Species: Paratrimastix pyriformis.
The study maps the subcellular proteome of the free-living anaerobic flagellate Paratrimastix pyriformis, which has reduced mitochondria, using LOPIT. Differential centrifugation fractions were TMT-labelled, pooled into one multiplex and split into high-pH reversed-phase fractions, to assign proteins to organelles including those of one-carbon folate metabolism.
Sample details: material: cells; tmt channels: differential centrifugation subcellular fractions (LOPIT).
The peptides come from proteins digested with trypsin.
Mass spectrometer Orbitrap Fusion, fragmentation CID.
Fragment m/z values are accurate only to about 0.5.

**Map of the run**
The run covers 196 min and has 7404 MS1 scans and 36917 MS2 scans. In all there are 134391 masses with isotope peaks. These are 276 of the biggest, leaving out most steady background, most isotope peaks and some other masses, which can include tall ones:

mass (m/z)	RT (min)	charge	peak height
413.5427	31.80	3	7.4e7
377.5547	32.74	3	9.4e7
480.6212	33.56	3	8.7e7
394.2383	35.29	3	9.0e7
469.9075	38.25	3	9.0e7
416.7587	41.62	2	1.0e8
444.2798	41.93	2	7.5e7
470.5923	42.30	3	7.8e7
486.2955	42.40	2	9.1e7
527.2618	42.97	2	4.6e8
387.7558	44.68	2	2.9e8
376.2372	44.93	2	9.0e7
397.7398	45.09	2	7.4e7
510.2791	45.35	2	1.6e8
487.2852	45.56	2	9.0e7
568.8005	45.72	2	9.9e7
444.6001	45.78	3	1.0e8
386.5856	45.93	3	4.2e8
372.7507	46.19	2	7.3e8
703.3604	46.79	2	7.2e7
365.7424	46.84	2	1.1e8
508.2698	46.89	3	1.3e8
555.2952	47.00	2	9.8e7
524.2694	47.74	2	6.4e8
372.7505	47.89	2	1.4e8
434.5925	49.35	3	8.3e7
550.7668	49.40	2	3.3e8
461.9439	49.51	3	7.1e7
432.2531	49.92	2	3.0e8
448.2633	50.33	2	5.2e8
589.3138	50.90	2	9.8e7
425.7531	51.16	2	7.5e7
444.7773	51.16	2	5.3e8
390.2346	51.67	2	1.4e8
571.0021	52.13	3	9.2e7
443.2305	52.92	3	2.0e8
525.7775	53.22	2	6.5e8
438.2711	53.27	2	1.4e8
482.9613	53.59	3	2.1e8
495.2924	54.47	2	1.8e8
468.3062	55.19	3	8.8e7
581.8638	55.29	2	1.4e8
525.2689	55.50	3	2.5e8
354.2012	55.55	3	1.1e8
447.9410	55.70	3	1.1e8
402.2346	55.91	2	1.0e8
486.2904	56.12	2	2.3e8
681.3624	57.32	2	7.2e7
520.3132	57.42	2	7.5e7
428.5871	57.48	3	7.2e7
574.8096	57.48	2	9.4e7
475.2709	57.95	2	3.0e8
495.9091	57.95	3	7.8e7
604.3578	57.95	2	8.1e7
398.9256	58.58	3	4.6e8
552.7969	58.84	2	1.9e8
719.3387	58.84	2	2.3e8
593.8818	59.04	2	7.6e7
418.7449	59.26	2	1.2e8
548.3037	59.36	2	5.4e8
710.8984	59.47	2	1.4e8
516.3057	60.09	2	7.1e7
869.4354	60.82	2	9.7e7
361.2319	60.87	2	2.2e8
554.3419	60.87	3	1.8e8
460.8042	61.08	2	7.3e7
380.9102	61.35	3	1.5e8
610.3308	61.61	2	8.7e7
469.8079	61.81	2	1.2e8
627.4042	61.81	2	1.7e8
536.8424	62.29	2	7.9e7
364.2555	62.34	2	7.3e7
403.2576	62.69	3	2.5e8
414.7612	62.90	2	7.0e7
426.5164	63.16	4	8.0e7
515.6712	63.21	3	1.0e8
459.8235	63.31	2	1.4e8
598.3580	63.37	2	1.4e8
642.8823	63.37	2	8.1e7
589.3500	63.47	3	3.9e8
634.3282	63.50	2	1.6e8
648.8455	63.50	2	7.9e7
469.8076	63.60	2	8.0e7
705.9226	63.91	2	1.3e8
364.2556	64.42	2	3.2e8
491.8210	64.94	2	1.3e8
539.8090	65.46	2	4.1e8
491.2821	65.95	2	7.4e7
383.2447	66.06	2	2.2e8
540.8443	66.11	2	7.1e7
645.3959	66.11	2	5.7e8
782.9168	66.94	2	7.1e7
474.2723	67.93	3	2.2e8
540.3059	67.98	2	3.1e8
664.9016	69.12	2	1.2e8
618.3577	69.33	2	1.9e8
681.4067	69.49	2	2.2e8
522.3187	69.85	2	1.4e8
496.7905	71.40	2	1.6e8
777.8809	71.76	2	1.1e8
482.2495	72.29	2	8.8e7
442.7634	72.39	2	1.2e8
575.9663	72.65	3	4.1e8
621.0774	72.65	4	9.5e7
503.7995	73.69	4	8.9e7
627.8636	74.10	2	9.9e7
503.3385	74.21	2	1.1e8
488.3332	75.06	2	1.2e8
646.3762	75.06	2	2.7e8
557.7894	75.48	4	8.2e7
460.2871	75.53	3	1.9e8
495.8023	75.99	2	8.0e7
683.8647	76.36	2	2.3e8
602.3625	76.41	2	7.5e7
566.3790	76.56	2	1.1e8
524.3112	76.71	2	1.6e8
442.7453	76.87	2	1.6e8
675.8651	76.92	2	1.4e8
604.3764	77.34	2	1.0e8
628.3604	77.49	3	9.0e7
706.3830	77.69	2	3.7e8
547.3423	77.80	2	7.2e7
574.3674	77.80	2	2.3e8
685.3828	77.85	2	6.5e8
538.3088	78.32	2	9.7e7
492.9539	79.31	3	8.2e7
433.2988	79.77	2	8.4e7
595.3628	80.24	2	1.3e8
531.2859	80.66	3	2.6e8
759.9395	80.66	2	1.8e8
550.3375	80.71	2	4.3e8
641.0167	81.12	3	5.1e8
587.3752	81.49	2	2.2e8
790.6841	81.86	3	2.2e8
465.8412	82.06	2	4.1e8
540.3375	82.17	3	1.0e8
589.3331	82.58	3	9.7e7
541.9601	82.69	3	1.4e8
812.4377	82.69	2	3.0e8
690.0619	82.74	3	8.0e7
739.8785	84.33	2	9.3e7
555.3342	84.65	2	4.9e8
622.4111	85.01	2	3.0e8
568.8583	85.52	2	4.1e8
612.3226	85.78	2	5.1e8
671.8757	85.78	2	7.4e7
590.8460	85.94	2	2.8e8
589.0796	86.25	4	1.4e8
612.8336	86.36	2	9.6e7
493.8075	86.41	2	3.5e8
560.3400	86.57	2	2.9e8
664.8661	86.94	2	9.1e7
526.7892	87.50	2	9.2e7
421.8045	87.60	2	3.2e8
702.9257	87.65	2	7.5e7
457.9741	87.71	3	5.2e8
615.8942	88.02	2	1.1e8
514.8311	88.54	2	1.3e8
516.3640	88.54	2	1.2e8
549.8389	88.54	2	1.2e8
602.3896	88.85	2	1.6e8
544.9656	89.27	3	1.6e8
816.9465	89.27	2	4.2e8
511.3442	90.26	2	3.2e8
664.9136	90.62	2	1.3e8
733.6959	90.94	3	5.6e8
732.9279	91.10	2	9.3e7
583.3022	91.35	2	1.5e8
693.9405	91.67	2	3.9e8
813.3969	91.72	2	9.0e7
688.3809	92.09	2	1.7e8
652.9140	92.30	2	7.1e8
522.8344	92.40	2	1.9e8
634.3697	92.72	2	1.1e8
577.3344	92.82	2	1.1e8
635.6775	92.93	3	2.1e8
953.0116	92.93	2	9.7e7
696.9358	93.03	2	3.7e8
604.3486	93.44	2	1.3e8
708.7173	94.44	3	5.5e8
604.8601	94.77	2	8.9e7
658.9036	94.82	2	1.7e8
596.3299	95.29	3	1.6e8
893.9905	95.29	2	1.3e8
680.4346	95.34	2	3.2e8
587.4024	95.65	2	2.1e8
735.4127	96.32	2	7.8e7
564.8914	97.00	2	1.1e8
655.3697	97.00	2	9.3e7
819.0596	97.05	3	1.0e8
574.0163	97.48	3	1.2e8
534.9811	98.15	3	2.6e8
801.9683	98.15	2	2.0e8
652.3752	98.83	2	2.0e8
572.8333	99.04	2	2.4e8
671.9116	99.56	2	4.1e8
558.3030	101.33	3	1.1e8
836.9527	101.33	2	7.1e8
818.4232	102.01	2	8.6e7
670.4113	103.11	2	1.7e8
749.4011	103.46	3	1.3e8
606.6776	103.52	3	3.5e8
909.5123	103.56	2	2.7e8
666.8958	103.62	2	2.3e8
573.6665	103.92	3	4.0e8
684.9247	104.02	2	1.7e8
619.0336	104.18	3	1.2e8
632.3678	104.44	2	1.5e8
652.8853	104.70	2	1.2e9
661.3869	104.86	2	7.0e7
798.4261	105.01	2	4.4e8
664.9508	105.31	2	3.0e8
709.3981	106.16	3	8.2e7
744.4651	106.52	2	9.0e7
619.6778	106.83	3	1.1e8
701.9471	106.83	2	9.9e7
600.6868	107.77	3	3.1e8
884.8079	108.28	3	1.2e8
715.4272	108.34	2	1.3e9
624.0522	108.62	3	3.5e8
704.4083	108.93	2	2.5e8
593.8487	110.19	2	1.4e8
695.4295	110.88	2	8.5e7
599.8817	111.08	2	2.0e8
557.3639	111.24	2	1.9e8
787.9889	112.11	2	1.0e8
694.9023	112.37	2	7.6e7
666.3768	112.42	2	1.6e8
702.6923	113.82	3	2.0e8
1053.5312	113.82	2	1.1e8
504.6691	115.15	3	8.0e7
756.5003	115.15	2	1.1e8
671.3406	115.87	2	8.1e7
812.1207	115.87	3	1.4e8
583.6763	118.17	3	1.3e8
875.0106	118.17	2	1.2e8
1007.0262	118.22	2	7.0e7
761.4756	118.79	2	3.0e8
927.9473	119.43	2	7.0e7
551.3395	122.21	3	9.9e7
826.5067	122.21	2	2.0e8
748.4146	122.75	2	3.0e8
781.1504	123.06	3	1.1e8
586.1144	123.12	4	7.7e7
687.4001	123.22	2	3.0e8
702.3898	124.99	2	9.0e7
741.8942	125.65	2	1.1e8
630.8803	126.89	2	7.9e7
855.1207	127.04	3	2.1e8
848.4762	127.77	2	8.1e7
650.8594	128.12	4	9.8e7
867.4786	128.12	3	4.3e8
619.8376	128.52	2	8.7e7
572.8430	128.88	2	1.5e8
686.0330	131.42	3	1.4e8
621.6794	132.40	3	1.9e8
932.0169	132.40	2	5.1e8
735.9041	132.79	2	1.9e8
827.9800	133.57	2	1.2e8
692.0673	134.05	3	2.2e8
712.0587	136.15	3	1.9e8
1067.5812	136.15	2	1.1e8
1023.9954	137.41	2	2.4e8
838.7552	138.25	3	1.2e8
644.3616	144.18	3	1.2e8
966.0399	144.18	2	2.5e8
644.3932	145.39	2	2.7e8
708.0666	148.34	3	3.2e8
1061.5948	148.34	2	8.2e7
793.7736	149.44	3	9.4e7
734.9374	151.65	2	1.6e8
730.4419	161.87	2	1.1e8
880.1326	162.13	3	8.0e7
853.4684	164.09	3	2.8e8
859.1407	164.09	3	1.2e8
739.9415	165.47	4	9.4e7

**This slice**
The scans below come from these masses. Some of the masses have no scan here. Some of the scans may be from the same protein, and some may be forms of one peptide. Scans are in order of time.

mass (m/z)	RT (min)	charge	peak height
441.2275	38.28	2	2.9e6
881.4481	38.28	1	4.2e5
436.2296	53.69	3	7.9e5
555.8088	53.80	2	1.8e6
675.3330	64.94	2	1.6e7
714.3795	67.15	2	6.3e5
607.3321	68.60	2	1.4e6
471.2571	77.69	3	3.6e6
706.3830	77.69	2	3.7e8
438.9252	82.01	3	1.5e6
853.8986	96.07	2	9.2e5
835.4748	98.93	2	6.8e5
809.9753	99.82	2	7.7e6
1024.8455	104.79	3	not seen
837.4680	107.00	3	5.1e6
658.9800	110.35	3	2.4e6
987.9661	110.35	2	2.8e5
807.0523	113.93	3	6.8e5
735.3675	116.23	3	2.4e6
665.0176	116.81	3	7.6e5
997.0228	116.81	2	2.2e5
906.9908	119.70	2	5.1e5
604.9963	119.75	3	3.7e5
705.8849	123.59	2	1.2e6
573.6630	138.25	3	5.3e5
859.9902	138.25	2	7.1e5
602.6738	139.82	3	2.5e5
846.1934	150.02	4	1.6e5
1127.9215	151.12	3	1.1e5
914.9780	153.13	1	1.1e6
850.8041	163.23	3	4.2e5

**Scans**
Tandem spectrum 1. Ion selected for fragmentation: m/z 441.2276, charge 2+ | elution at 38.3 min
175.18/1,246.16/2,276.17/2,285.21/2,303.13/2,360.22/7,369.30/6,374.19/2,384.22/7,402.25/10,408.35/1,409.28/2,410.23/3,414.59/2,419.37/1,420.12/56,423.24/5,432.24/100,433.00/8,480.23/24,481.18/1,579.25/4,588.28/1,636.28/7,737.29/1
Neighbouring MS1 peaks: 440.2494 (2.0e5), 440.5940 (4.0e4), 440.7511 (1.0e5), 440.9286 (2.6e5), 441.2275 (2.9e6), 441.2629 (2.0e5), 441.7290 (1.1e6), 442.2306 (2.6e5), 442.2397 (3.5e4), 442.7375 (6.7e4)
Annotation: 175.18 y1 +R; 276.17 y2 +T; 423.24 y3 +F; 480.23 y4 +G; 579.25 y5 +V; 636.28 y6 +G; 369.30 y7^2+ +T; 246.16 b3 +SGT; 303.13 b4 +G; 402.25 b5 +V; 360.22 y7-H2O^2+; 285.21 b4-H2O; 384.22 b5-H2O; 588.28 b7-H2O; 374.19 a5; 432.24 parent-H2O^2+; 481.18 y4 isotope
First choice: SGTGVGFTR
Certainty: 99%

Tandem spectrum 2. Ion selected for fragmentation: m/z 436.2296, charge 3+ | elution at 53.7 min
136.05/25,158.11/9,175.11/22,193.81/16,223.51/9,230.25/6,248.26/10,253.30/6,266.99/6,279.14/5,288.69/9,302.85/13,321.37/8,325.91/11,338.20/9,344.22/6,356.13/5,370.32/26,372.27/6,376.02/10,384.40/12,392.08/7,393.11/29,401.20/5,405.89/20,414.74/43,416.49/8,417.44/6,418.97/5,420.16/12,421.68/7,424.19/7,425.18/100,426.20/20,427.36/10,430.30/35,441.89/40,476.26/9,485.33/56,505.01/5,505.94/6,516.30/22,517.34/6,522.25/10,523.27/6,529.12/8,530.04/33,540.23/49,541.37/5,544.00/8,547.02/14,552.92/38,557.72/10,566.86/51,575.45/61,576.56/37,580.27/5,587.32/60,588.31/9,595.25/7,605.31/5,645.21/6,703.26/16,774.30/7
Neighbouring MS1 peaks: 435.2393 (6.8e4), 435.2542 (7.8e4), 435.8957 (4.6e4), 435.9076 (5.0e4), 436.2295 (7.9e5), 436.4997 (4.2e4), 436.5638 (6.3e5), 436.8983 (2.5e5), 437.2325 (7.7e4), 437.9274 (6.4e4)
Annotation: 175.11 y1 +R; 338.20 y2 +Y; 425.18 y3 +S; 540.23 y4 +D; 703.26 y5 +Y; 774.30 y6 +A; 193.81 b1^2+ +(+229.16)-R; 302.85 b3^2+ +FA; 384.40 b4^2+ +Y; 441.89 b5^2+ +D; 485.33 b6^2+ +S; 566.86 b7^2+ +Y; 158.11 y1-NH3; 516.30 b2-NH3; 587.32 b3-NH3; 476.26 b6-H2O^2+; 557.72 b7-H2O^2+; 430.30 parent-H2O^3+; 136.05 imm(Y); 426.20 y3 isotope; 517.34 b2-NH3 isotope; 541.37 y4 isotope; 588.31 b3-NH3 isotope
First choice: (+229.16)-RFAYDSYR
Certainty: 99%

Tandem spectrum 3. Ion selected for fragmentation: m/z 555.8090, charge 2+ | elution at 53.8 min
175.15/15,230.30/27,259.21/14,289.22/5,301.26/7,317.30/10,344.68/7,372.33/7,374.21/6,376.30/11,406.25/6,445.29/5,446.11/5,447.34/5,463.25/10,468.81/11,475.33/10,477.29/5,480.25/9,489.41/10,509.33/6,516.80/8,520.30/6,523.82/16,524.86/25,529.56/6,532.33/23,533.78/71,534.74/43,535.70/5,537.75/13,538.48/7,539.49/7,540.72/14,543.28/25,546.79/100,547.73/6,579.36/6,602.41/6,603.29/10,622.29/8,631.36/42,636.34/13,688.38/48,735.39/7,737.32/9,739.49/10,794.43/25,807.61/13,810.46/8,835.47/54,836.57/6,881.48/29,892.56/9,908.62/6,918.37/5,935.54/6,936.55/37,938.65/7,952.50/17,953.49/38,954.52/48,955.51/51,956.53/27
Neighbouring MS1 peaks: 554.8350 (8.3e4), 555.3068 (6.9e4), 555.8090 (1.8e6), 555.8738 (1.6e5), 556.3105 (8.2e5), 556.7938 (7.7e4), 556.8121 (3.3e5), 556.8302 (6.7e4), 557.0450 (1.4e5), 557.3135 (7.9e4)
Against scan 1, the neutral mass is about 229.16 Da heavier. The peaks in common include that scan's y1, y4, y5 and y6. Moved by the same mass: that scan's b3 to 475.33, b4 to 532.33, b5 to 631.36.
Annotation: 175.15 y1 +R; 480.25 y4 +GFT; 579.36 y5 +V; 636.34 y6 +G; 737.32 y7 +T; 794.43 y8 +G; 317.30 b1 +(+229.16)-S; 374.21 b2 +G; 475.33 b3 +T; 532.33 b4 +G; 631.36 b5 +V; 688.38 b6 +G; 835.47 b7 +F; 936.55 b8 +T; 259.21 y2-NH3; 406.25 y3-NH3; 463.25 y4-NH3; 289.22 a1; 447.34 a3; 908.62 a8; 546.79 parent-H2O^2+; 836.57 b7 isotope
First choice: (+229.16)-SGTGVGFTR
Certainty: 99%

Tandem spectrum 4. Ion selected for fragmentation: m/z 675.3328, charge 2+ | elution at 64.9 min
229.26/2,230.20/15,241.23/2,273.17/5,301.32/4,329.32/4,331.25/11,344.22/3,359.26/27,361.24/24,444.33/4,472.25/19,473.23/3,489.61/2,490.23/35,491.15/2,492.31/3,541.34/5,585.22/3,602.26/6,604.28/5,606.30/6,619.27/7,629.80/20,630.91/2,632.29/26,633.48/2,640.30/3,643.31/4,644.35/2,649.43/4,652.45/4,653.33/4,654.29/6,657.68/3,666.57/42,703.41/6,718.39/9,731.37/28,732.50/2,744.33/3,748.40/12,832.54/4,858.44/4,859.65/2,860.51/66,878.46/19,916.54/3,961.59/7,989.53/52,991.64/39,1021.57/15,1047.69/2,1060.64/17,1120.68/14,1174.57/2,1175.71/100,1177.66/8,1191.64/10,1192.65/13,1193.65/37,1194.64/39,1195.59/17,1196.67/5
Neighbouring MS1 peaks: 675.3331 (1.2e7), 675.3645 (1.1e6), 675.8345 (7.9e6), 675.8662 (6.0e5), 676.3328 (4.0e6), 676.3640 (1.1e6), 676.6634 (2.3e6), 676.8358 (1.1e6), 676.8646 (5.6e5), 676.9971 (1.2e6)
Annotation: 361.24 y3 +ADR; 490.23 y4 +E; 619.27 y5 +E; 718.39 y6 +V; 878.46 y7 +C(+57.02); 991.64 y8 +L; 359.26 b1 +(+229.16)-E; 632.29 b3 +LC(+57.02); 731.37 b4 +V; 860.51 b5 +E; 989.53 b6 +E; 1060.64 b7 +A; 1175.71 b8 +D; 273.17 y2-NH3; 344.22 y3-NH3; 602.26 y5-NH3; 331.25 a1; 444.33 a2; 604.28 a3; 703.41 a4; 832.54 a5; 961.59 a6; 472.25 b2 or y4-H2O; 666.57 parent-H2O^2+; 491.15 y4 isotope; 633.48 b3 isotope; 732.50 b4 isotope
First choice: (+229.16)-ELC(+57.02)VEEADR
Certainty: 99%

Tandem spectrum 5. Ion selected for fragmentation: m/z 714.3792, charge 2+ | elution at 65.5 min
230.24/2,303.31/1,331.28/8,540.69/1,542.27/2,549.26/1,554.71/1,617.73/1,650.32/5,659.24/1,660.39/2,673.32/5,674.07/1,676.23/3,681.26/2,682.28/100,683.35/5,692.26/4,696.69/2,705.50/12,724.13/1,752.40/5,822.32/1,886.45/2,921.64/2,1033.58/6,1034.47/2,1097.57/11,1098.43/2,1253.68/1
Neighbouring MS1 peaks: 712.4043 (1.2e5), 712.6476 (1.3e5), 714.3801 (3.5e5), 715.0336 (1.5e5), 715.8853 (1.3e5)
Annotation: 676.23 y5; 886.45 y7 +PI; 1097.57 y9 +PN; 331.28 b1 +(+229.16)-T; 752.40 b5; 1253.68 b9; 705.50 parent-H2O^2+; 1098.43 y9 isotope
First choice: (+229.16)-TPNPIPQM(+15.99)ER
Certainty: 90%

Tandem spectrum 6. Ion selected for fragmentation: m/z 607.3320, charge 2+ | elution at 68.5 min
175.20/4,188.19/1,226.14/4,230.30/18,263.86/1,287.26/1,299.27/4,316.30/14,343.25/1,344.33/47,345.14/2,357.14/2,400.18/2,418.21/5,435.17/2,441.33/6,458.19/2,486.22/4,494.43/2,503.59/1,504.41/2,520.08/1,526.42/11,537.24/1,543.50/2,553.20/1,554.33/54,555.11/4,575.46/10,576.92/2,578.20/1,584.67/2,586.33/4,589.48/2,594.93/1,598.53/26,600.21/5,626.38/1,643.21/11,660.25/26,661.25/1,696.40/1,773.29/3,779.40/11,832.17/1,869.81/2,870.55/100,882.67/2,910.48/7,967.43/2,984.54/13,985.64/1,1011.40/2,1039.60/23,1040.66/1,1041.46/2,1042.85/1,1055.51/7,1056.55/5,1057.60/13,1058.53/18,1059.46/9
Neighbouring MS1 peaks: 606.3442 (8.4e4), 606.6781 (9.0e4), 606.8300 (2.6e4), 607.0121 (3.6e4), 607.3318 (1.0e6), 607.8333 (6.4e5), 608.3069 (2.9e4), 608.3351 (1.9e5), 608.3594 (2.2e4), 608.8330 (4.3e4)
Annotation: 175.20 y1 +R; 435.17 y3 +ME; 660.25 y5 +PQ; 773.29 y6 +I; 870.55 y7 +P; 344.33 b1 +(+229.16)-N; 441.33 b2 +P; 554.33 b3 +I; 779.40 b5 +PQ; 910.48 b6 +M; 1039.60 b7 +E; 418.21 y3-NH3; 643.21 y5-NH3; 316.30 a1; 526.42 a3; 598.53 parent-H2O^2+; 661.25 y5 isotope; 1040.66 b7 isotope
First choice: (+229.16)-NPIPQMER
Certainty: 99%

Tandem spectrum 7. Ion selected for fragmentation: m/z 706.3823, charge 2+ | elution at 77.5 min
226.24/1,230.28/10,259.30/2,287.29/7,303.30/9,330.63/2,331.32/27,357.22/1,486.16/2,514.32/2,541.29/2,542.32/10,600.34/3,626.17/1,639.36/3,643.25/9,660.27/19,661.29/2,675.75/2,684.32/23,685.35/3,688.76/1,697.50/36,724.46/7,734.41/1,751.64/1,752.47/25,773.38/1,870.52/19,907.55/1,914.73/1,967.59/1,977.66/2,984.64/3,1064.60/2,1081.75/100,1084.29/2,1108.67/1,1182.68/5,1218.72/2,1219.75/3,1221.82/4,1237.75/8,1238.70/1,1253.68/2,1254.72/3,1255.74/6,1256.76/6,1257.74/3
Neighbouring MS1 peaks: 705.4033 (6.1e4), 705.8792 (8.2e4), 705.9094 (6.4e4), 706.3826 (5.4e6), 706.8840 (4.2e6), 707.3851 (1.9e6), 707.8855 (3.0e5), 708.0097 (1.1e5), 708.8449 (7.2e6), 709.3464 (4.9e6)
Compared with scan 5, the neutral mass is about 15.99 Da lighter. The peaks in common include scan 5's b1 and b5. Moved by the same mass: scan 5's b9 to 1237.75, y5 to 660.27, y7 to 870.52, y9 to 1081.75.
Annotation: 660.27 y5; 870.52 y7 +PI; 984.64 y8 +N; 1081.75 y9 +P; 331.32 b1 +(+229.16)-T; 542.32 b3 +PN; 639.36 b4 +P; 752.47 b5 +I; 977.66 b7 +PQ; 1108.67 b8 +M; 1237.75 b9 +E; 287.29 y2-NH3; 643.25 y5-NH3; 1219.75 b9-H2O; 303.30 a1; 724.46 a5; 697.50 parent-H2O^2+; 661.29 y5 isotope; 1238.70 b9 isotope
First choice: (+229.16)-TPNPIPQMER
Certainty: 99%

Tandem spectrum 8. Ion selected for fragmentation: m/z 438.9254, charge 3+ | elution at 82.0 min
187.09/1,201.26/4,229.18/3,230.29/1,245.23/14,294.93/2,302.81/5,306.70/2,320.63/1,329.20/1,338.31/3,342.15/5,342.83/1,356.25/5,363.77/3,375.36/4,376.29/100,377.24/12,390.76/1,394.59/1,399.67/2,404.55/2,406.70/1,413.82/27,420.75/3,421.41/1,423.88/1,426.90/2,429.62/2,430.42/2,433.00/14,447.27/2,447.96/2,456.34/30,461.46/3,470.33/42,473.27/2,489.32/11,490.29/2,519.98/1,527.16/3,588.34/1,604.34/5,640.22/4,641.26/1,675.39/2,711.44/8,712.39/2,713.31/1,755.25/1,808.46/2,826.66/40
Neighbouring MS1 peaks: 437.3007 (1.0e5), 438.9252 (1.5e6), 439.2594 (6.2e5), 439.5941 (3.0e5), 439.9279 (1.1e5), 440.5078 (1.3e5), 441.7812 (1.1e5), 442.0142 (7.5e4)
Annotation: 376.29 y1 +K(+229.16); 489.32 y2 +I; 245.23 y2^2+; 604.34 y3 +D; 302.81 y3^2+; 338.31 y4^2+ +A; 527.16 b4; 640.22 b5 +L; 711.44 b6 +A; 356.25 b6^2+; 826.66 b7 +D; 413.82 b7^2+; 470.33 b8^2+ +I; 433.00 parent-H2O^3+; 377.24 y1 isotope; 490.29 y2 isotope; 641.26 b5 isotope; 712.39 b6 isotope
First choice: FEHILADIK(+229.16)
Certainty: 99%

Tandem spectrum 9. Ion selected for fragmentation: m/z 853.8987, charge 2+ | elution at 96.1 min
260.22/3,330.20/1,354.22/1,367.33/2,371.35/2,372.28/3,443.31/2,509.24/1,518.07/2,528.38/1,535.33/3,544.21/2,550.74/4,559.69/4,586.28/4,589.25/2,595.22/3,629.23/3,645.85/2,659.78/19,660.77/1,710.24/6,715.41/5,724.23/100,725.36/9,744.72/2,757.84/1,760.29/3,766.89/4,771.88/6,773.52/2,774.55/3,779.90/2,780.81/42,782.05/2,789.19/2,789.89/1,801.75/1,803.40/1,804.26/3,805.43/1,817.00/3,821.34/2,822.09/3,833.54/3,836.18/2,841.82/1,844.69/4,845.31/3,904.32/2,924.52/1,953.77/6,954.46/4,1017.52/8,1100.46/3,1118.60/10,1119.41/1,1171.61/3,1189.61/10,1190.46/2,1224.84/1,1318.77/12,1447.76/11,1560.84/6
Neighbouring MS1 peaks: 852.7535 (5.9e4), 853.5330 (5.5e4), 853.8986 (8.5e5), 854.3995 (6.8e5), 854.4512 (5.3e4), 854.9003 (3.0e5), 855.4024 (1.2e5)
Annotation: 260.22 y2 +LQ; 589.25 y5 +AEE; 367.33 b1 +(+229.16)-H; 1017.52 b6; 1118.60 b7 +T; 1189.61 b8 +A; 1318.77 b9 +E; 659.78 b9^2+; 1447.76 b10 +E; 724.23 b10^2+; 1560.84 b11 +L; 780.81 b11^2+; 371.35 y3-H2O; 372.28 y3-NH3; 1100.46 b7-H2O; 1171.61 b8-H2O; 1119.41 b7 isotope; 1190.46 b8 isotope
First choice: (+229.16)-HFDC(+57.02)DLTAEELQ
Certainty: 99%

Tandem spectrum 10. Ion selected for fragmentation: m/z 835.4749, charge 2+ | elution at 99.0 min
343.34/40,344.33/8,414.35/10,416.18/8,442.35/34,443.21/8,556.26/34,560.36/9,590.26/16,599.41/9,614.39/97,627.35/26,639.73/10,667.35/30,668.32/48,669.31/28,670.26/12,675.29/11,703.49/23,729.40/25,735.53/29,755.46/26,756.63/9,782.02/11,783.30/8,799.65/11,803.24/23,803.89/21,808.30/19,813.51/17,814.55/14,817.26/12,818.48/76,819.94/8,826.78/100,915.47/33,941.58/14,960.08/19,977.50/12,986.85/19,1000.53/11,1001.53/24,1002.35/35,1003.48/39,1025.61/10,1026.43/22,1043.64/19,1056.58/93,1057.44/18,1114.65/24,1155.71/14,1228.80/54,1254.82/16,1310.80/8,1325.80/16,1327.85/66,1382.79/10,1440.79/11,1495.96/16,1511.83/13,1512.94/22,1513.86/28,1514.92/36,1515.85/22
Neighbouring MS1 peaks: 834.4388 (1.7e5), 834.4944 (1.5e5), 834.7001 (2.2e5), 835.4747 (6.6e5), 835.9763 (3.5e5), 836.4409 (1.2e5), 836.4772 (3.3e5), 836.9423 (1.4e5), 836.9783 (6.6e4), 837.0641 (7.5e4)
Annotation: 416.18 y4; 614.39 y6 +VV; 729.40 y7 +D; 915.47 y9 +GE; 1043.64 y10 +Q; 1114.65 y11 +A; 1228.80 y12 +N; 1327.85 y13 +V; 343.34 b1 +(+229.16)-L; 442.35 b2 +V; 556.26 b3 +N; 627.35 b4 +A; 755.46 b5 +Q; 941.58 b7 +GE; 1056.58 b8 +D; 1155.71 b9 +V; 1254.82 b10 +V; 1325.80 b11 +A; 1382.79 b12 +G; 1495.96 b13 +I; 1310.80 y13-NH3; 414.35 a2; 599.41 a4; 826.78 parent-H2O^2+; 443.21 b2 isotope; 756.63 b5 isotope; 1057.44 b8 isotope
First choice: (+229.16)-LVNAQGEDVVAGIR
Certainty: 99%

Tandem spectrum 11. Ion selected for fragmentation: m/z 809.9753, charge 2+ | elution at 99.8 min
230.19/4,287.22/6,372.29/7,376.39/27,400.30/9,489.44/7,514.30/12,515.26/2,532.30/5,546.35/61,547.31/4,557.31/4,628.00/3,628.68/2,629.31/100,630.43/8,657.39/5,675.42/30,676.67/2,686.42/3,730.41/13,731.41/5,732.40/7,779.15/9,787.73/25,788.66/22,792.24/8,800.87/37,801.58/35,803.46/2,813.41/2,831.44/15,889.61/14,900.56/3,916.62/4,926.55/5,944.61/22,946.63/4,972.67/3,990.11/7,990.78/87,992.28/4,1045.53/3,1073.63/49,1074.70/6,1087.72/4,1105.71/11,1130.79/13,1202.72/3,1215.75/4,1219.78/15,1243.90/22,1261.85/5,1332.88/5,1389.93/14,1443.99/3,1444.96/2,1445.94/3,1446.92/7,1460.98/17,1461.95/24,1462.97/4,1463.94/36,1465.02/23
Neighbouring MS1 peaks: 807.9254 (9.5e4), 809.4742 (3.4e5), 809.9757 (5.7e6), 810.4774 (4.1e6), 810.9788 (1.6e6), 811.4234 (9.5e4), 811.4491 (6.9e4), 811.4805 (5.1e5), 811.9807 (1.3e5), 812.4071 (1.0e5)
Annotation: 376.39 y1 +K(+229.16); 489.44 y2 +L; 546.35 y3 +G; 675.42 y4 +E; 889.61 y6 +TI; 990.78 y7 +T; 1105.71 y8 +D; 1219.78 y9 +N; 1332.88 y10 +L; 287.22 b1 +(+229.16)-G; 400.30 b2 +L; 514.30 b3 +N; 629.31 b4 +D; 730.41 b5 +T; 831.44 b6 +T; 944.61 b7 +I; 1073.63 b8 +E; 1130.79 b9 +G; 1243.90 b10 +L; 657.39 y4-H2O; 972.67 y7-H2O; 1087.72 y8-H2O; 1202.72 y9-NH3; 813.41 b6-H2O; 926.55 b7-H2O; 372.29 a2; 803.46 a6; 916.62 a7; 1045.53 a8; 1215.75 a10; 800.87 parent-H2O^2+; 515.26 b3 isotope; 547.31 y3 isotope; 630.43 b4 isotope; 731.41 b5 isotope; 1074.70 b8 isotope
First choice: (+229.16)-GLNDTTIEGLK(+229.16)
Certainty: 99%

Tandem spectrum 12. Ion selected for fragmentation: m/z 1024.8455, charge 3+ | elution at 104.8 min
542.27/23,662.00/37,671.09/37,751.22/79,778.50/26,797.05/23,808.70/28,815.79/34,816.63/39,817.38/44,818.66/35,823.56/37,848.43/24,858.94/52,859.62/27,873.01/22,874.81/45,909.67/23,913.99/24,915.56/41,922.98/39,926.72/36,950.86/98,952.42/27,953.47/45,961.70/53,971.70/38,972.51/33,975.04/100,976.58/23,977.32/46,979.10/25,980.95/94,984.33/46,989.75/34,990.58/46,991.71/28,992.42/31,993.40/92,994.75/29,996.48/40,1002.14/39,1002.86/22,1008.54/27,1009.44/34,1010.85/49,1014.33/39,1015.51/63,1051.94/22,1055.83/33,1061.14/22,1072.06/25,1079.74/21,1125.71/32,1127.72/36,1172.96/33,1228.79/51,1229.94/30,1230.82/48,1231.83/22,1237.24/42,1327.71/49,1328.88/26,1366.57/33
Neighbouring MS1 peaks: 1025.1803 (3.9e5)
Against scan 10, the neutral mass is about 1402.58 Da heavier. The peaks in common include scan 10's y9, y12 and y13.
Annotation: 915.56 y9; 1228.79 y12 +NAQ; 1327.71 y13 +V; 977.32 y18^2+; 1061.14 y20^2+ +AP; 952.42 b7; 671.09 b11^2+; 817.38 b13^2+ +EY; 922.98 b15^2+ +LV; 1015.51 b17^2+ +NA; 1079.74 b18^2+ +Q; 1172.96 b20^2+ +GE; 913.99 b15-H2O^2+; 1229.94 y12 isotope; 1328.88 y13 isotope
First choice: (+229.16)-NPSTGEHAPYGEYLVNAQGEDVVAGIR
Certainty: 95%

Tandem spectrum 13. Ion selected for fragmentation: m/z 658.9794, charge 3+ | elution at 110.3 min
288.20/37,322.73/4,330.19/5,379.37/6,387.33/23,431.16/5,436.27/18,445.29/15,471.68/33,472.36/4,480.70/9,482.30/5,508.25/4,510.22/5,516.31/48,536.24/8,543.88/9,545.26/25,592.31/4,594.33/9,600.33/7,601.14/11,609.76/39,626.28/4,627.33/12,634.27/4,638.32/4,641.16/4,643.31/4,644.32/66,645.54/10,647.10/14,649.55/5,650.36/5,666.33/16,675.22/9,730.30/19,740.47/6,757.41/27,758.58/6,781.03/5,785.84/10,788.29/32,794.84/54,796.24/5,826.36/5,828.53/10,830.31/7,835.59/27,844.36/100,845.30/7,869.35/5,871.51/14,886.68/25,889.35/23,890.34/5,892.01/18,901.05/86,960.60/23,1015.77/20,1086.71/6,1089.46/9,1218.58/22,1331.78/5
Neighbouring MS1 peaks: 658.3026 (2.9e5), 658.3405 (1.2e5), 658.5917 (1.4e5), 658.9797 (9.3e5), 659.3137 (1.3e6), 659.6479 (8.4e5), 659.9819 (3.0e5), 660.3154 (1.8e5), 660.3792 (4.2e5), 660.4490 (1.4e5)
Annotation: 288.20 y2 +IR; 387.33 y3 +V; 516.31 y4 +E; 644.32 y5 +Q; 322.73 y5^2+; 757.41 y6 +L; 379.37 y6^2+; 886.68 y7 +E; 1015.77 y8 +E; 508.25 y8^2+; 1086.71 y9 +A; 543.88 y9^2+; 594.33 y10^2+ +T; 675.22 b5; 889.35 b7 +LT; 445.29 b7^2+; 960.60 b8 +A; 480.70 b8^2+; 1089.46 b9 +E; 545.26 b9^2+; 1218.58 b10 +E; 609.76 b10^2+; 666.33 b11^2+ +L; 730.30 b12^2+ +Q; 794.84 b13^2+ +E; 844.36 b14^2+ +V; 901.05 b15^2+ +I; 626.28 y5-H2O; 627.33 y5-NH3; 740.47 y6-NH3; 471.68 b8-H2O^2+; 536.24 b9-H2O^2+; 785.84 b13-H2O^2+; 835.59 b14-H2O^2+; 892.01 b15-H2O^2+; 788.29 b6 or y13^2+; 758.58 y6 isotope; 890.34 b7 isotope
First choice: HFDC(+57.02)DLTAEELQEVIR
Certainty: 99%

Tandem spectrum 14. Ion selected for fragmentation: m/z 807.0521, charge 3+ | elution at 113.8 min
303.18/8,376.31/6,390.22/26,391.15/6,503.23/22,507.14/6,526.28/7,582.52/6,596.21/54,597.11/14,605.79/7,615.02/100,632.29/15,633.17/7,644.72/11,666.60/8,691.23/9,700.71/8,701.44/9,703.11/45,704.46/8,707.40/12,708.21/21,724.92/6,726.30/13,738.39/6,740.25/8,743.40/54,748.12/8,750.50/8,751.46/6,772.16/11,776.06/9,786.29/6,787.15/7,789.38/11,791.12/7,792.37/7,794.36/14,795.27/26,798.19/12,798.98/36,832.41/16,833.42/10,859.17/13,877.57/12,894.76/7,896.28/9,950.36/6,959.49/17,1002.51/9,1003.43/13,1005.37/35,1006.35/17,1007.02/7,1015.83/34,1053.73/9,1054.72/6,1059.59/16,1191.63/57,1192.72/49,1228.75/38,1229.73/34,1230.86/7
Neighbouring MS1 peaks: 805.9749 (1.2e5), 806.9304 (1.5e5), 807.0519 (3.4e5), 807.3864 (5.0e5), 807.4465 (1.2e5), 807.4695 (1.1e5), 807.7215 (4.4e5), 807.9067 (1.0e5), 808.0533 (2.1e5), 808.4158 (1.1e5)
Annotation: 390.22 y3 +SQR; 503.23 y4 +I; 632.29 y5 +E; 832.41 y7 +EA; 1002.51 y9 +GL; 1228.75 y11 +PE; 615.02 y11^2+; 708.21 y12^2+ +W; 772.16 y13^2+ +Q; 691.23 b4; 1005.37 b7 +GEQ; 1191.63 b8 +W; 596.21 b8^2+; 644.72 b9^2+ +P; 794.36 b12^2+ +EGL; 859.17 b13^2+ +E; 1015.83 b16^2+ +AEI; 605.79 y11-H2O^2+; 391.15 y3 isotope; 633.17 y5 isotope; 833.42 y7 isotope; 1006.35 b7 isotope; 1192.72 b8 isotope; 1229.73 y11 isotope
First choice: (+229.16)-TEAC(+57.02)GEQWPEGLEAEISQR
Certainty: 99%

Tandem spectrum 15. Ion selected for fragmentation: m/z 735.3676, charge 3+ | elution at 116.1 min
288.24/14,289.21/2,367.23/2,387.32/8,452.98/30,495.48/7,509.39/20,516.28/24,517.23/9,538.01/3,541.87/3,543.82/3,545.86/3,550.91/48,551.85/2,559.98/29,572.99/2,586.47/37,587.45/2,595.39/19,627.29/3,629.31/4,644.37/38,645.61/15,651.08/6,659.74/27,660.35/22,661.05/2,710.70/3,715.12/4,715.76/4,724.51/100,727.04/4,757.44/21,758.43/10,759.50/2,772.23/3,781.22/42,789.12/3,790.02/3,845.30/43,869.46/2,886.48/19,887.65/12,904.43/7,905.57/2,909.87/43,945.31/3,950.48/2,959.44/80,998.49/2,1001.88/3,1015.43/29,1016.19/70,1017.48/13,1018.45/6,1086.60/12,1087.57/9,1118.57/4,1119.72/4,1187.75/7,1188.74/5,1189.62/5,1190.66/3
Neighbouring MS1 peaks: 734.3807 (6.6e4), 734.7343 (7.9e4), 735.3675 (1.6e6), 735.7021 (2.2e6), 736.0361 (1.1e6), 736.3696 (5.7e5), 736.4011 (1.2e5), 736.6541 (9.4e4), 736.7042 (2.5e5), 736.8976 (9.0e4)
Compared with scan 13, this peptide measures about 229.16 Da heavier. Recurring here: that scan's y2, y3, y4, y5, y6, y7, y9 and y9^2+. Shifted by that mass, divided by the ion's charge: that scan's b5 to 904.43, b7 to 1118.57, b7^2+ to 559.98, b8^2+ to 595.39, b9^2+ to 659.74.
Annotation: 288.24 y2 +IR; 387.32 y3 +V; 516.28 y4 +E; 644.37 y5 +Q; 757.44 y6 +L; 886.48 y7 +E; 1086.60 y9 +AE; 543.82 y9^2+; 1187.75 y10 +T; 367.23 b1 +(+229.16)-H; 629.31 b3 +FD; 904.43 b5 +C(+57.02)D; 452.98 b5^2+; 1017.48 b6 +L; 509.39 b6^2+; 1118.57 b7 +T; 559.98 b7^2+; 595.39 b8^2+ +A; 659.74 b9^2+ +E; 724.51 b10^2+ +E; 781.22 b11^2+ +L; 845.30 b12^2+ +Q; 909.87 b13^2+ +E; 959.44 b14^2+ +V; 627.29 y5-NH3; 869.46 y7-NH3; 998.49 y8-NH3; 586.47 b8-H2O^2+; 1015.43 b15^2+ or y8; 517.23 y4 isotope; 758.43 y6 isotope; 887.65 y7 isotope; 905.57 b5 isotope; 1018.45 b6 isotope; 1087.57 y9 isotope; 1188.74 y10 isotope
First choice: (+229.16)-HFDC(+57.02)DLTAEELQEVIR
Certainty: 99%

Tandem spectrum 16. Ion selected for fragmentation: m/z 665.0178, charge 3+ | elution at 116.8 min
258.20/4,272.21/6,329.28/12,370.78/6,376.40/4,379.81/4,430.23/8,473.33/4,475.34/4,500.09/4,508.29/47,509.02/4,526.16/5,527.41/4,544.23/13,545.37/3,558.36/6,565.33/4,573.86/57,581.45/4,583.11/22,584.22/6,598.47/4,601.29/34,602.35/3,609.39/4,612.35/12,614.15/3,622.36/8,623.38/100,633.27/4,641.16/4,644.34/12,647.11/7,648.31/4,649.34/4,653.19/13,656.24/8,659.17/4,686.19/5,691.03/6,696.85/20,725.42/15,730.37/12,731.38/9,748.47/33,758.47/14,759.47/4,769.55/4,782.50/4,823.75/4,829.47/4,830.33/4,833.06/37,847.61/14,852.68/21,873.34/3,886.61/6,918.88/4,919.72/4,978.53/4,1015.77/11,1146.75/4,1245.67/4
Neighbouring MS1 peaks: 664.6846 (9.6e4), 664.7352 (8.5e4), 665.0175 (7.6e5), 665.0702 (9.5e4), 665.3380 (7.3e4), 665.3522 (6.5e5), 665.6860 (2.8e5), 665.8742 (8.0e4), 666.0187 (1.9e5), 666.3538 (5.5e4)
Annotation: 272.21 y2 +PR; 329.28 y3 +G; 430.23 y4 +T; 544.23 y5 +N; 601.29 y6 +G; 748.47 y7 +F; 847.61 y8 +V; 978.53 y9 +M; 558.36 b4; 758.47 b6 +TV; 886.61 b7 +Q; 1015.77 b8 +E; 508.29 b8^2+; 1146.75 b9 +M; 573.86 b9^2+; 1245.67 b10 +V; 623.38 b10^2+; 696.85 b11^2+ +F; 725.42 b12^2+ +G; 782.50 b13^2+ +N; 833.06 b14^2+ +T; 852.68 b15-H2O^2+; 730.37 y7-H2O or a6; 545.37 y5 isotope; 602.35 y6 isotope; 759.47 b6 isotope
First choice: (+229.16)-GTAVTVQEMVFGNTGPR
Certainty: 99%

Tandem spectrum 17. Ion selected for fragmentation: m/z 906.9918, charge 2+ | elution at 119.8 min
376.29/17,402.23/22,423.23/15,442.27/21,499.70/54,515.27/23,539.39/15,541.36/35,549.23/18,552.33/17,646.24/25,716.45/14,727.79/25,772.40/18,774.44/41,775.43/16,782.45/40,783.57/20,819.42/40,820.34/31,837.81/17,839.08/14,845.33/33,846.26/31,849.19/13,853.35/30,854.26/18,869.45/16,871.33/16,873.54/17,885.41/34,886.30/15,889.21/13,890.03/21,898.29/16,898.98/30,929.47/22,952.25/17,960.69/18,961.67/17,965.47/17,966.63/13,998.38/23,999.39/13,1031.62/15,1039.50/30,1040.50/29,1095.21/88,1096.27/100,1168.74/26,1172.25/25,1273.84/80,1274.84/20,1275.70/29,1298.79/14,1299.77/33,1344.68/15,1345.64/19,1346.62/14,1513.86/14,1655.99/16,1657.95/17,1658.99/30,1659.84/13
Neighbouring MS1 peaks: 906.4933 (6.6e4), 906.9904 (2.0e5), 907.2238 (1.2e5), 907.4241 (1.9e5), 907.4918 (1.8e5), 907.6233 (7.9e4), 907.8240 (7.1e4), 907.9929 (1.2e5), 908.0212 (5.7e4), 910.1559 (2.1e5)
Annotation: 376.29 y1 +K(+229.16); 539.39 y2 +Y; 782.45 y4 +NE; 853.35 y5 +A; 1039.50 y6 +W; 1298.79 y8 +MQ; 402.23 b2 +(+229.16)-AT; 515.27 b3 +I; 646.24 b4 +M; 774.44 b5 +Q; 1031.62 b7 +WA; 775.43 b5 isotope; 783.57 y4 isotope; 854.26 y5 isotope
First choice: (+229.16)-ATIMQWANEYK(+229.16)
Certainty: 99%

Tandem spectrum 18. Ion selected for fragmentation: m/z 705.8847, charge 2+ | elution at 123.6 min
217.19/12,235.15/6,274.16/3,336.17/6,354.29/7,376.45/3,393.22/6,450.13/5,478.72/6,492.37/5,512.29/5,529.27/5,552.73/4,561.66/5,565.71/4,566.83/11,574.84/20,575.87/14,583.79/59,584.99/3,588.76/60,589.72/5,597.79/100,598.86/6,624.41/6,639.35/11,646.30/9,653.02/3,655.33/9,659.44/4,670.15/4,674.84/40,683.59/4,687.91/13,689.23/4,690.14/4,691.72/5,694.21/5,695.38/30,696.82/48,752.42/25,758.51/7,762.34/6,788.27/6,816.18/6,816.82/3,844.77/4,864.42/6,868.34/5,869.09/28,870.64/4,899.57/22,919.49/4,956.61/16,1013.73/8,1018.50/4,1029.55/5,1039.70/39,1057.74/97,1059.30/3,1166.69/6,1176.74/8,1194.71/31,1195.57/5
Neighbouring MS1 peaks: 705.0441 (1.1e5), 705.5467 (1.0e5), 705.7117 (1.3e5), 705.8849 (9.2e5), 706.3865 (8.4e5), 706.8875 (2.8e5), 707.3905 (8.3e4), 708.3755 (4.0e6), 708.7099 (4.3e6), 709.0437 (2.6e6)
Annotation: 217.19 y2 +PT; 354.29 y3 +H; 512.29 y5 +GT; 659.44 y6 +F; 919.49 y8 +FL; 1018.50 y9 +V; 393.22 b1 +(+229.16)-Y; 492.37 b2 +V; 639.35 b3 +F; 752.42 b4 +L; 899.57 b5 +F; 956.61 b6 +G; 1057.74 b7 +T; 1194.71 b8 +H; 597.79 b8^2+; 336.17 y3-H2O; 1039.70 b7-H2O; 1176.74 b8-H2O; 1166.69 a8; 696.82 parent-H2O^2+; 1195.57 b8 isotope
First choice: (+229.16)-YVFLFGTHPT
Certainty: 99%

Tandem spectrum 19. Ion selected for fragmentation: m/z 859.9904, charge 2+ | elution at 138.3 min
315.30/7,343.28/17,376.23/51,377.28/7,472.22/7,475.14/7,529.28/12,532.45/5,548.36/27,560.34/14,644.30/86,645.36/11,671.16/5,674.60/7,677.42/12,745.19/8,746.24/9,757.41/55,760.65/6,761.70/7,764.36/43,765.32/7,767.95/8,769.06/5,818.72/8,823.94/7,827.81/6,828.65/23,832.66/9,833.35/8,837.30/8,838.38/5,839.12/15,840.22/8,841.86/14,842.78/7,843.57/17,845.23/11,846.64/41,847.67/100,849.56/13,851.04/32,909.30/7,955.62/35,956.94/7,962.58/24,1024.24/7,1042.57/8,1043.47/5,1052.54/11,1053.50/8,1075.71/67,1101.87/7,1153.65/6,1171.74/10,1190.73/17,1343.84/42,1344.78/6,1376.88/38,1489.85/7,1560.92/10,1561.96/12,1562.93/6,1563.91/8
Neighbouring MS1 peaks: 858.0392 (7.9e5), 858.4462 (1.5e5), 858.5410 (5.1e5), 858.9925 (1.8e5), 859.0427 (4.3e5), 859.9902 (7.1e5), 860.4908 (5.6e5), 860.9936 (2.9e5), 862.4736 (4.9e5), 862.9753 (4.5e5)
Annotation: 376.23 y1 +K(+229.16); 548.36 y3 +GD; 677.42 y4 +E; 764.36 y5 +S; 962.58 y7 +VV; 1075.71 y8 +L; 1190.73 y9 +D; 1376.88 y10 +W; 343.28 b1 +(+229.16)-I; 529.28 b2 +W; 644.30 b3 +D; 757.41 b4 +L; 955.62 b6 +VV; 1042.57 b7 +S; 1171.74 b8 +E; 1343.84 b10 +GD; 1153.65 b8-H2O; 315.30 a1; 828.65 a5; 851.04 parent-H2O^2+; 377.28 y1 isotope; 645.36 b3 isotope; 765.32 y5 isotope; 1043.47 b7 isotope; 1344.78 b10 isotope
First choice: (+229.16)-IWDLVVSEGDK(+229.16)
Certainty: 99%

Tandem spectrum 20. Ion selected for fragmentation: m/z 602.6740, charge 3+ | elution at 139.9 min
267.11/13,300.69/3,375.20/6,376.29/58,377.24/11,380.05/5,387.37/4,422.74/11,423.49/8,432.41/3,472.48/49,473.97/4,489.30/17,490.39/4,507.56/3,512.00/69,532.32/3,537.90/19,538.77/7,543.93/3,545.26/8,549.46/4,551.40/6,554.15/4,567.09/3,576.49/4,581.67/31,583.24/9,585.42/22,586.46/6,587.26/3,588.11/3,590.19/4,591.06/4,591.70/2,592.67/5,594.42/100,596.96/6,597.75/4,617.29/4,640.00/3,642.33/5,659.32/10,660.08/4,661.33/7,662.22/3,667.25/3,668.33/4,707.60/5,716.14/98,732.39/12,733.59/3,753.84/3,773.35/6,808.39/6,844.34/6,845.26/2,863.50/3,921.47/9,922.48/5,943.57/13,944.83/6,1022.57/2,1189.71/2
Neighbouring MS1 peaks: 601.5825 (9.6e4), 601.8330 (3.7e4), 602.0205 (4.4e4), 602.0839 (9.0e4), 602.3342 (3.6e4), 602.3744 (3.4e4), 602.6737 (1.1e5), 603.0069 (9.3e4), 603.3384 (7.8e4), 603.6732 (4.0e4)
Annotation: 376.29 y1 +K(+229.16); 489.30 y2 +L; 617.29 y3 +Q; 732.39 y4 +D; 863.50 y5 +M; 583.24 y8^2+ +MAV; 545.26 b3 +(+229.16)-APF; 642.33 b4 +P; 773.35 b5 +M; 844.34 b6 +A; 422.74 b6^2+; 943.57 b7 +V; 472.48 b7^2+; 537.90 b8^2+ +M; 659.32 b10^2+ +DQ; 716.14 b11^2+ +L; 377.24 y1 isotope; 490.39 y2 isotope; 733.59 y4 isotope; 845.26 b6 isotope
First choice: (+229.16)-APFPMAVMDQLK(+229.16)
Certainty: 99%

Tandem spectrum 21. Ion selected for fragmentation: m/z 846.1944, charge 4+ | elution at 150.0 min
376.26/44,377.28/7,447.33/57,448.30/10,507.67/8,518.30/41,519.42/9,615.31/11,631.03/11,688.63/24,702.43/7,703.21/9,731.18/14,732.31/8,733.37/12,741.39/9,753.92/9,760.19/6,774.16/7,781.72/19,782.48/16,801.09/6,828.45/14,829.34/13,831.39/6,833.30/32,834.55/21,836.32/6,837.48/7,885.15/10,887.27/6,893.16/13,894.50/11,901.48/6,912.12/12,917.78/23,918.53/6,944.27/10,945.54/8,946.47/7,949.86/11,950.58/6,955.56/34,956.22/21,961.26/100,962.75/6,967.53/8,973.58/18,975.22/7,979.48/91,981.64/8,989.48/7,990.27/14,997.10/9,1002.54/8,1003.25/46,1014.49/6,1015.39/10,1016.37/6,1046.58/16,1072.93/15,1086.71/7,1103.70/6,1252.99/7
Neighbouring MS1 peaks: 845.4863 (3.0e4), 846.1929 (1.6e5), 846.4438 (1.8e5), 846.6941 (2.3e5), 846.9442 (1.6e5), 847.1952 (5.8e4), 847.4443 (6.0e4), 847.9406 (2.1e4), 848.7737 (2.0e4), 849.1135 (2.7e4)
Annotation: 376.26 y1 +K(+229.16); 447.33 y2 +A; 518.30 y3 +A; 688.63 y5 +GL; 703.21 y12^2+; 901.48 y16^2+; 615.31 b5; 702.43 b6 +S; 1003.25 b9 +M(+15.99)PG; 961.26 b17^2+; 989.48 b18^2+ +G; 831.39 b7-H2O; 918.53 a8; 741.39 y6-H2O or b13^2+; 377.28 y1 isotope; 448.30 y2 isotope; 519.42 y3 isotope
First choice: (+229.16)-SGAAVSM(+15.99)PGMMDTVLNLGLNDTTTAGLAAK(+229.16)
Certainty: 30%
Lower-ranked matches: (+229.16)-SGAAVSMPGMM(+15.99)DTVLNLGLNDTTTAGLAAK(+229.16) 30%; (+229.16)-SGAAVSMPGM(+15.99)MDTVLNLGLNDTTTAGLAAK(+229.16) 30%

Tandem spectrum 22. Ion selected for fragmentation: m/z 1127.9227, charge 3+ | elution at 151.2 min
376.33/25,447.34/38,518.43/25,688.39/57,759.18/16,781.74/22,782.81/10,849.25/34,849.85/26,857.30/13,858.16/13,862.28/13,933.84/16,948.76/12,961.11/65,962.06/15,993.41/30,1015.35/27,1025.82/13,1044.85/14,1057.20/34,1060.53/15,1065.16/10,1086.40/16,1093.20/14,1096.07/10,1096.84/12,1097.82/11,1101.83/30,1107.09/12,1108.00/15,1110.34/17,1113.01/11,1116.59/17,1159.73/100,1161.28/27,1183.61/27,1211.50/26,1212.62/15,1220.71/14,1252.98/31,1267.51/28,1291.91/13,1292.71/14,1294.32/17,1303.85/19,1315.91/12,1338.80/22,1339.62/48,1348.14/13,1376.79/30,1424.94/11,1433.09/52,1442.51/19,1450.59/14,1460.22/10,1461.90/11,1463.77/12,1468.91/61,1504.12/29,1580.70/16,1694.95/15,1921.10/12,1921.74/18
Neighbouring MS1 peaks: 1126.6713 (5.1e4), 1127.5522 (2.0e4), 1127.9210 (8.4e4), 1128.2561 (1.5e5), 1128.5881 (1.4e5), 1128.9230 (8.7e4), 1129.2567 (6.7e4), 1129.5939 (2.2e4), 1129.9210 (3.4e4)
Annotation: 376.33 y1 +K(+229.16); 447.34 y2 +A; 518.43 y3 +A; 688.39 y5 +GL; 1291.91 y11; 1461.90 y13 +GL; 1267.51 y23^2+; 849.25 b7; 1580.70 b14; 1921.10 b17 +LNL; 961.11 b17^2+; 1211.50 b22^2+; 1348.14 b25^2+ +TTA; 1433.09 b27^2+ +GL; 1504.12 b29^2+ +AA; 1159.73 y10-H2O; 1424.94 y26-H2O^2+; 1116.59 b10-H2O; 1463.77 b13-H2O; 1252.98 b23-H2O^2+; 1338.80 b25-H2O^2+
First choice: (+229.16)-SGAAVSM(+15.99)PGMMDTVLNLGLNDTTTAGLAAK(+229.16)
Certainty: 60%
Lower-ranked matches: (+229.16)-SGAAVSMPGM(+15.99)MDTVLNLGLNDTTTAGLAAK(+229.16) 15%; (+229.16)-SGAAVSMPGMM(+15.99)DTVLNLGLNDTTTAGLAAK(+229.16) 15%

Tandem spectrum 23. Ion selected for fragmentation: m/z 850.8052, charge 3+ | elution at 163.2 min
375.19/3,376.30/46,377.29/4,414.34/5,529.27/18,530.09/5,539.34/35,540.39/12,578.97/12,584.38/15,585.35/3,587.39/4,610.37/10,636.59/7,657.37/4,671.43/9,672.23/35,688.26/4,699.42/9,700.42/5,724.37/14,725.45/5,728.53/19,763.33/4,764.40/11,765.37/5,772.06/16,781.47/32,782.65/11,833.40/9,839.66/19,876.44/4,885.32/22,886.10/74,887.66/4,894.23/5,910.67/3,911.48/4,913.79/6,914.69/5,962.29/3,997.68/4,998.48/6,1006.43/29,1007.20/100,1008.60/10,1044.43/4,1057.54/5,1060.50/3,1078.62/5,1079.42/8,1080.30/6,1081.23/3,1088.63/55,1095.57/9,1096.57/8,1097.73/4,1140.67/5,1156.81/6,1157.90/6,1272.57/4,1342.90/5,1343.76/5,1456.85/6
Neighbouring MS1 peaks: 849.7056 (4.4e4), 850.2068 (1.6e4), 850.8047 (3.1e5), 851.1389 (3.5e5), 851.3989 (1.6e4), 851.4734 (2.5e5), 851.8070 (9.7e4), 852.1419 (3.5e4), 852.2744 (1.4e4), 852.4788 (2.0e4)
Annotation: 376.30 y1 +K(+229.16); 539.34 y2 +Y; 610.37 y3 +A; 724.37 y4 +N; 781.47 y5 +G; 1008.60 y7 +NL; 1095.57 y8 +S; 414.34 b2 +(+229.16)-AL; 584.38 b4 +AV; 699.42 b5 +D; 910.67 b7 +PN; 1057.54 b8 +F; 529.27 b8^2+; 578.97 b9^2+ +V; 672.23 b11^2+ +DA; 728.53 b12^2+ +L; 772.06 b13^2+ +S; 885.32 b15^2+ +NL; 1006.43 b18^2+ +GNA; 764.40 y5-NH3; 1078.62 y8-NH3; 997.68 b18-H2O^2+; 671.43 a5; 377.29 y1 isotope; 540.39 y2 isotope; 585.35 b4 isotope; 700.42 b5 isotope; 725.45 y4 isotope; 765.37 y5-NH3 isotope; 782.65 y5 isotope; 1096.57 y8 isotope
First choice: (+229.16)-ALAVDPNFVDALSNLGNAYK(+229.16)
Certainty: 99%

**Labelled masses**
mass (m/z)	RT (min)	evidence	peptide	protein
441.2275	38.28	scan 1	SGTGVGFTR	PPDK
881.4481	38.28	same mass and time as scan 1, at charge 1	SGTGVGFTR	PPDK
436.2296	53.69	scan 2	(+229.16)-RFAYDSYR	PPDK
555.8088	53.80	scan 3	(+229.16)-SGTGVGFTR	PPDK
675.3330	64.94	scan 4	(+229.16)-ELC(+57.02)VEEADR	a variant or close relative of PPDK
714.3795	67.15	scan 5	(+229.16)-TPNPIPQM(+15.99)ER	PPDK
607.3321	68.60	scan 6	(+229.16)-NPIPQMER	PPDK
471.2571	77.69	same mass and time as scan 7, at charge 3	(+229.16)-TPNPIPQMER	PPDK
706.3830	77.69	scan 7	(+229.16)-TPNPIPQMER	PPDK
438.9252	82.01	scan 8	FEHILADIK(+229.16)	PPDK
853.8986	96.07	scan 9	(+229.16)-HFDC(+57.02)DLTAEELQ	PPDK
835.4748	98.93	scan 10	(+229.16)-LVNAQGEDVVAGIR	PPDK
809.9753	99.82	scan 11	(+229.16)-GLNDTTIEGLK(+229.16)	PPDK
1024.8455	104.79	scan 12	(+229.16)-NPSTGEHAPYGEYLVNAQGEDVVAGIR	a variant or close relative of PPDK
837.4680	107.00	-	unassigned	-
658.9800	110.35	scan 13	HFDC(+57.02)DLTAEELQEVIR	PPDK
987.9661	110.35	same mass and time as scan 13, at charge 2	HFDC(+57.02)DLTAEELQEVIR	PPDK
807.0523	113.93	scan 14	(+229.16)-TEAC(+57.02)GEQWPEGLEAEISQR	PPDK
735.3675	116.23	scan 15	(+229.16)-HFDC(+57.02)DLTAEELQEVIR	PPDK
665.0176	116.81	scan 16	(+229.16)-GTAVTVQEMVFGNTGPR	PPDK
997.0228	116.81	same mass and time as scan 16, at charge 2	(+229.16)-GTAVTVQEMVFGNTGPR	PPDK
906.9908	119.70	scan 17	(+229.16)-ATIMQWANEYK(+229.16)	a variant or close relative of PPDK
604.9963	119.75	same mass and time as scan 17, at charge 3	(+229.16)-ATIMQWANEYK(+229.16)	a variant or close relative of PPDK
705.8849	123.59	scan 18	(+229.16)-YVFLFGTHPT	PPDK
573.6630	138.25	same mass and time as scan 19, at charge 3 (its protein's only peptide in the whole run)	(+229.16)-IWDLVVSEGDK(+229.16)	Growth hormone regulated TBC protein 1 A (A0ABQ8U6H7) (rests on one peptide)
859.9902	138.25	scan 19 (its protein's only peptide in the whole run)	(+229.16)-IWDLVVSEGDK(+229.16)	Growth hormone regulated TBC protein 1 A (A0ABQ8U6H7) (rests on one peptide)
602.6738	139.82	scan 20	(+229.16)-APFPMAVMDQLK(+229.16)	PPDK
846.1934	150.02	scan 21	(+229.16)-SGAAVSM(+15.99)PGMMDTVLNLGLNDTTTAGLAAK(+229.16) (site uncertain)	a variant or close relative of PPDK
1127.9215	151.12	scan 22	(+229.16)-SGAAVSM(+15.99)PGMMDTVLNLGLNDTTTAGLAAK(+229.16) (site uncertain)	a variant or close relative of PPDK
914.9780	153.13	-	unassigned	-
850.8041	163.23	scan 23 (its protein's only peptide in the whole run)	(+229.16)-ALAVDPNFVDALSNLGNAYK(+229.16)	protein O-GlcNAc transferase (A0ABQ8UQ94) (rests on one peptide)

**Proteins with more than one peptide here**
- Scans 1, 2, 3, 4, 5, 6, 7, 8, 9, 10, 11, 12, 13, 14, 15, 16, 17, 18, 20, 21 and 22: 17 peptides of Pyruvate, phosphate dikinase (PPDK, A0SNX6) or of its close relatives.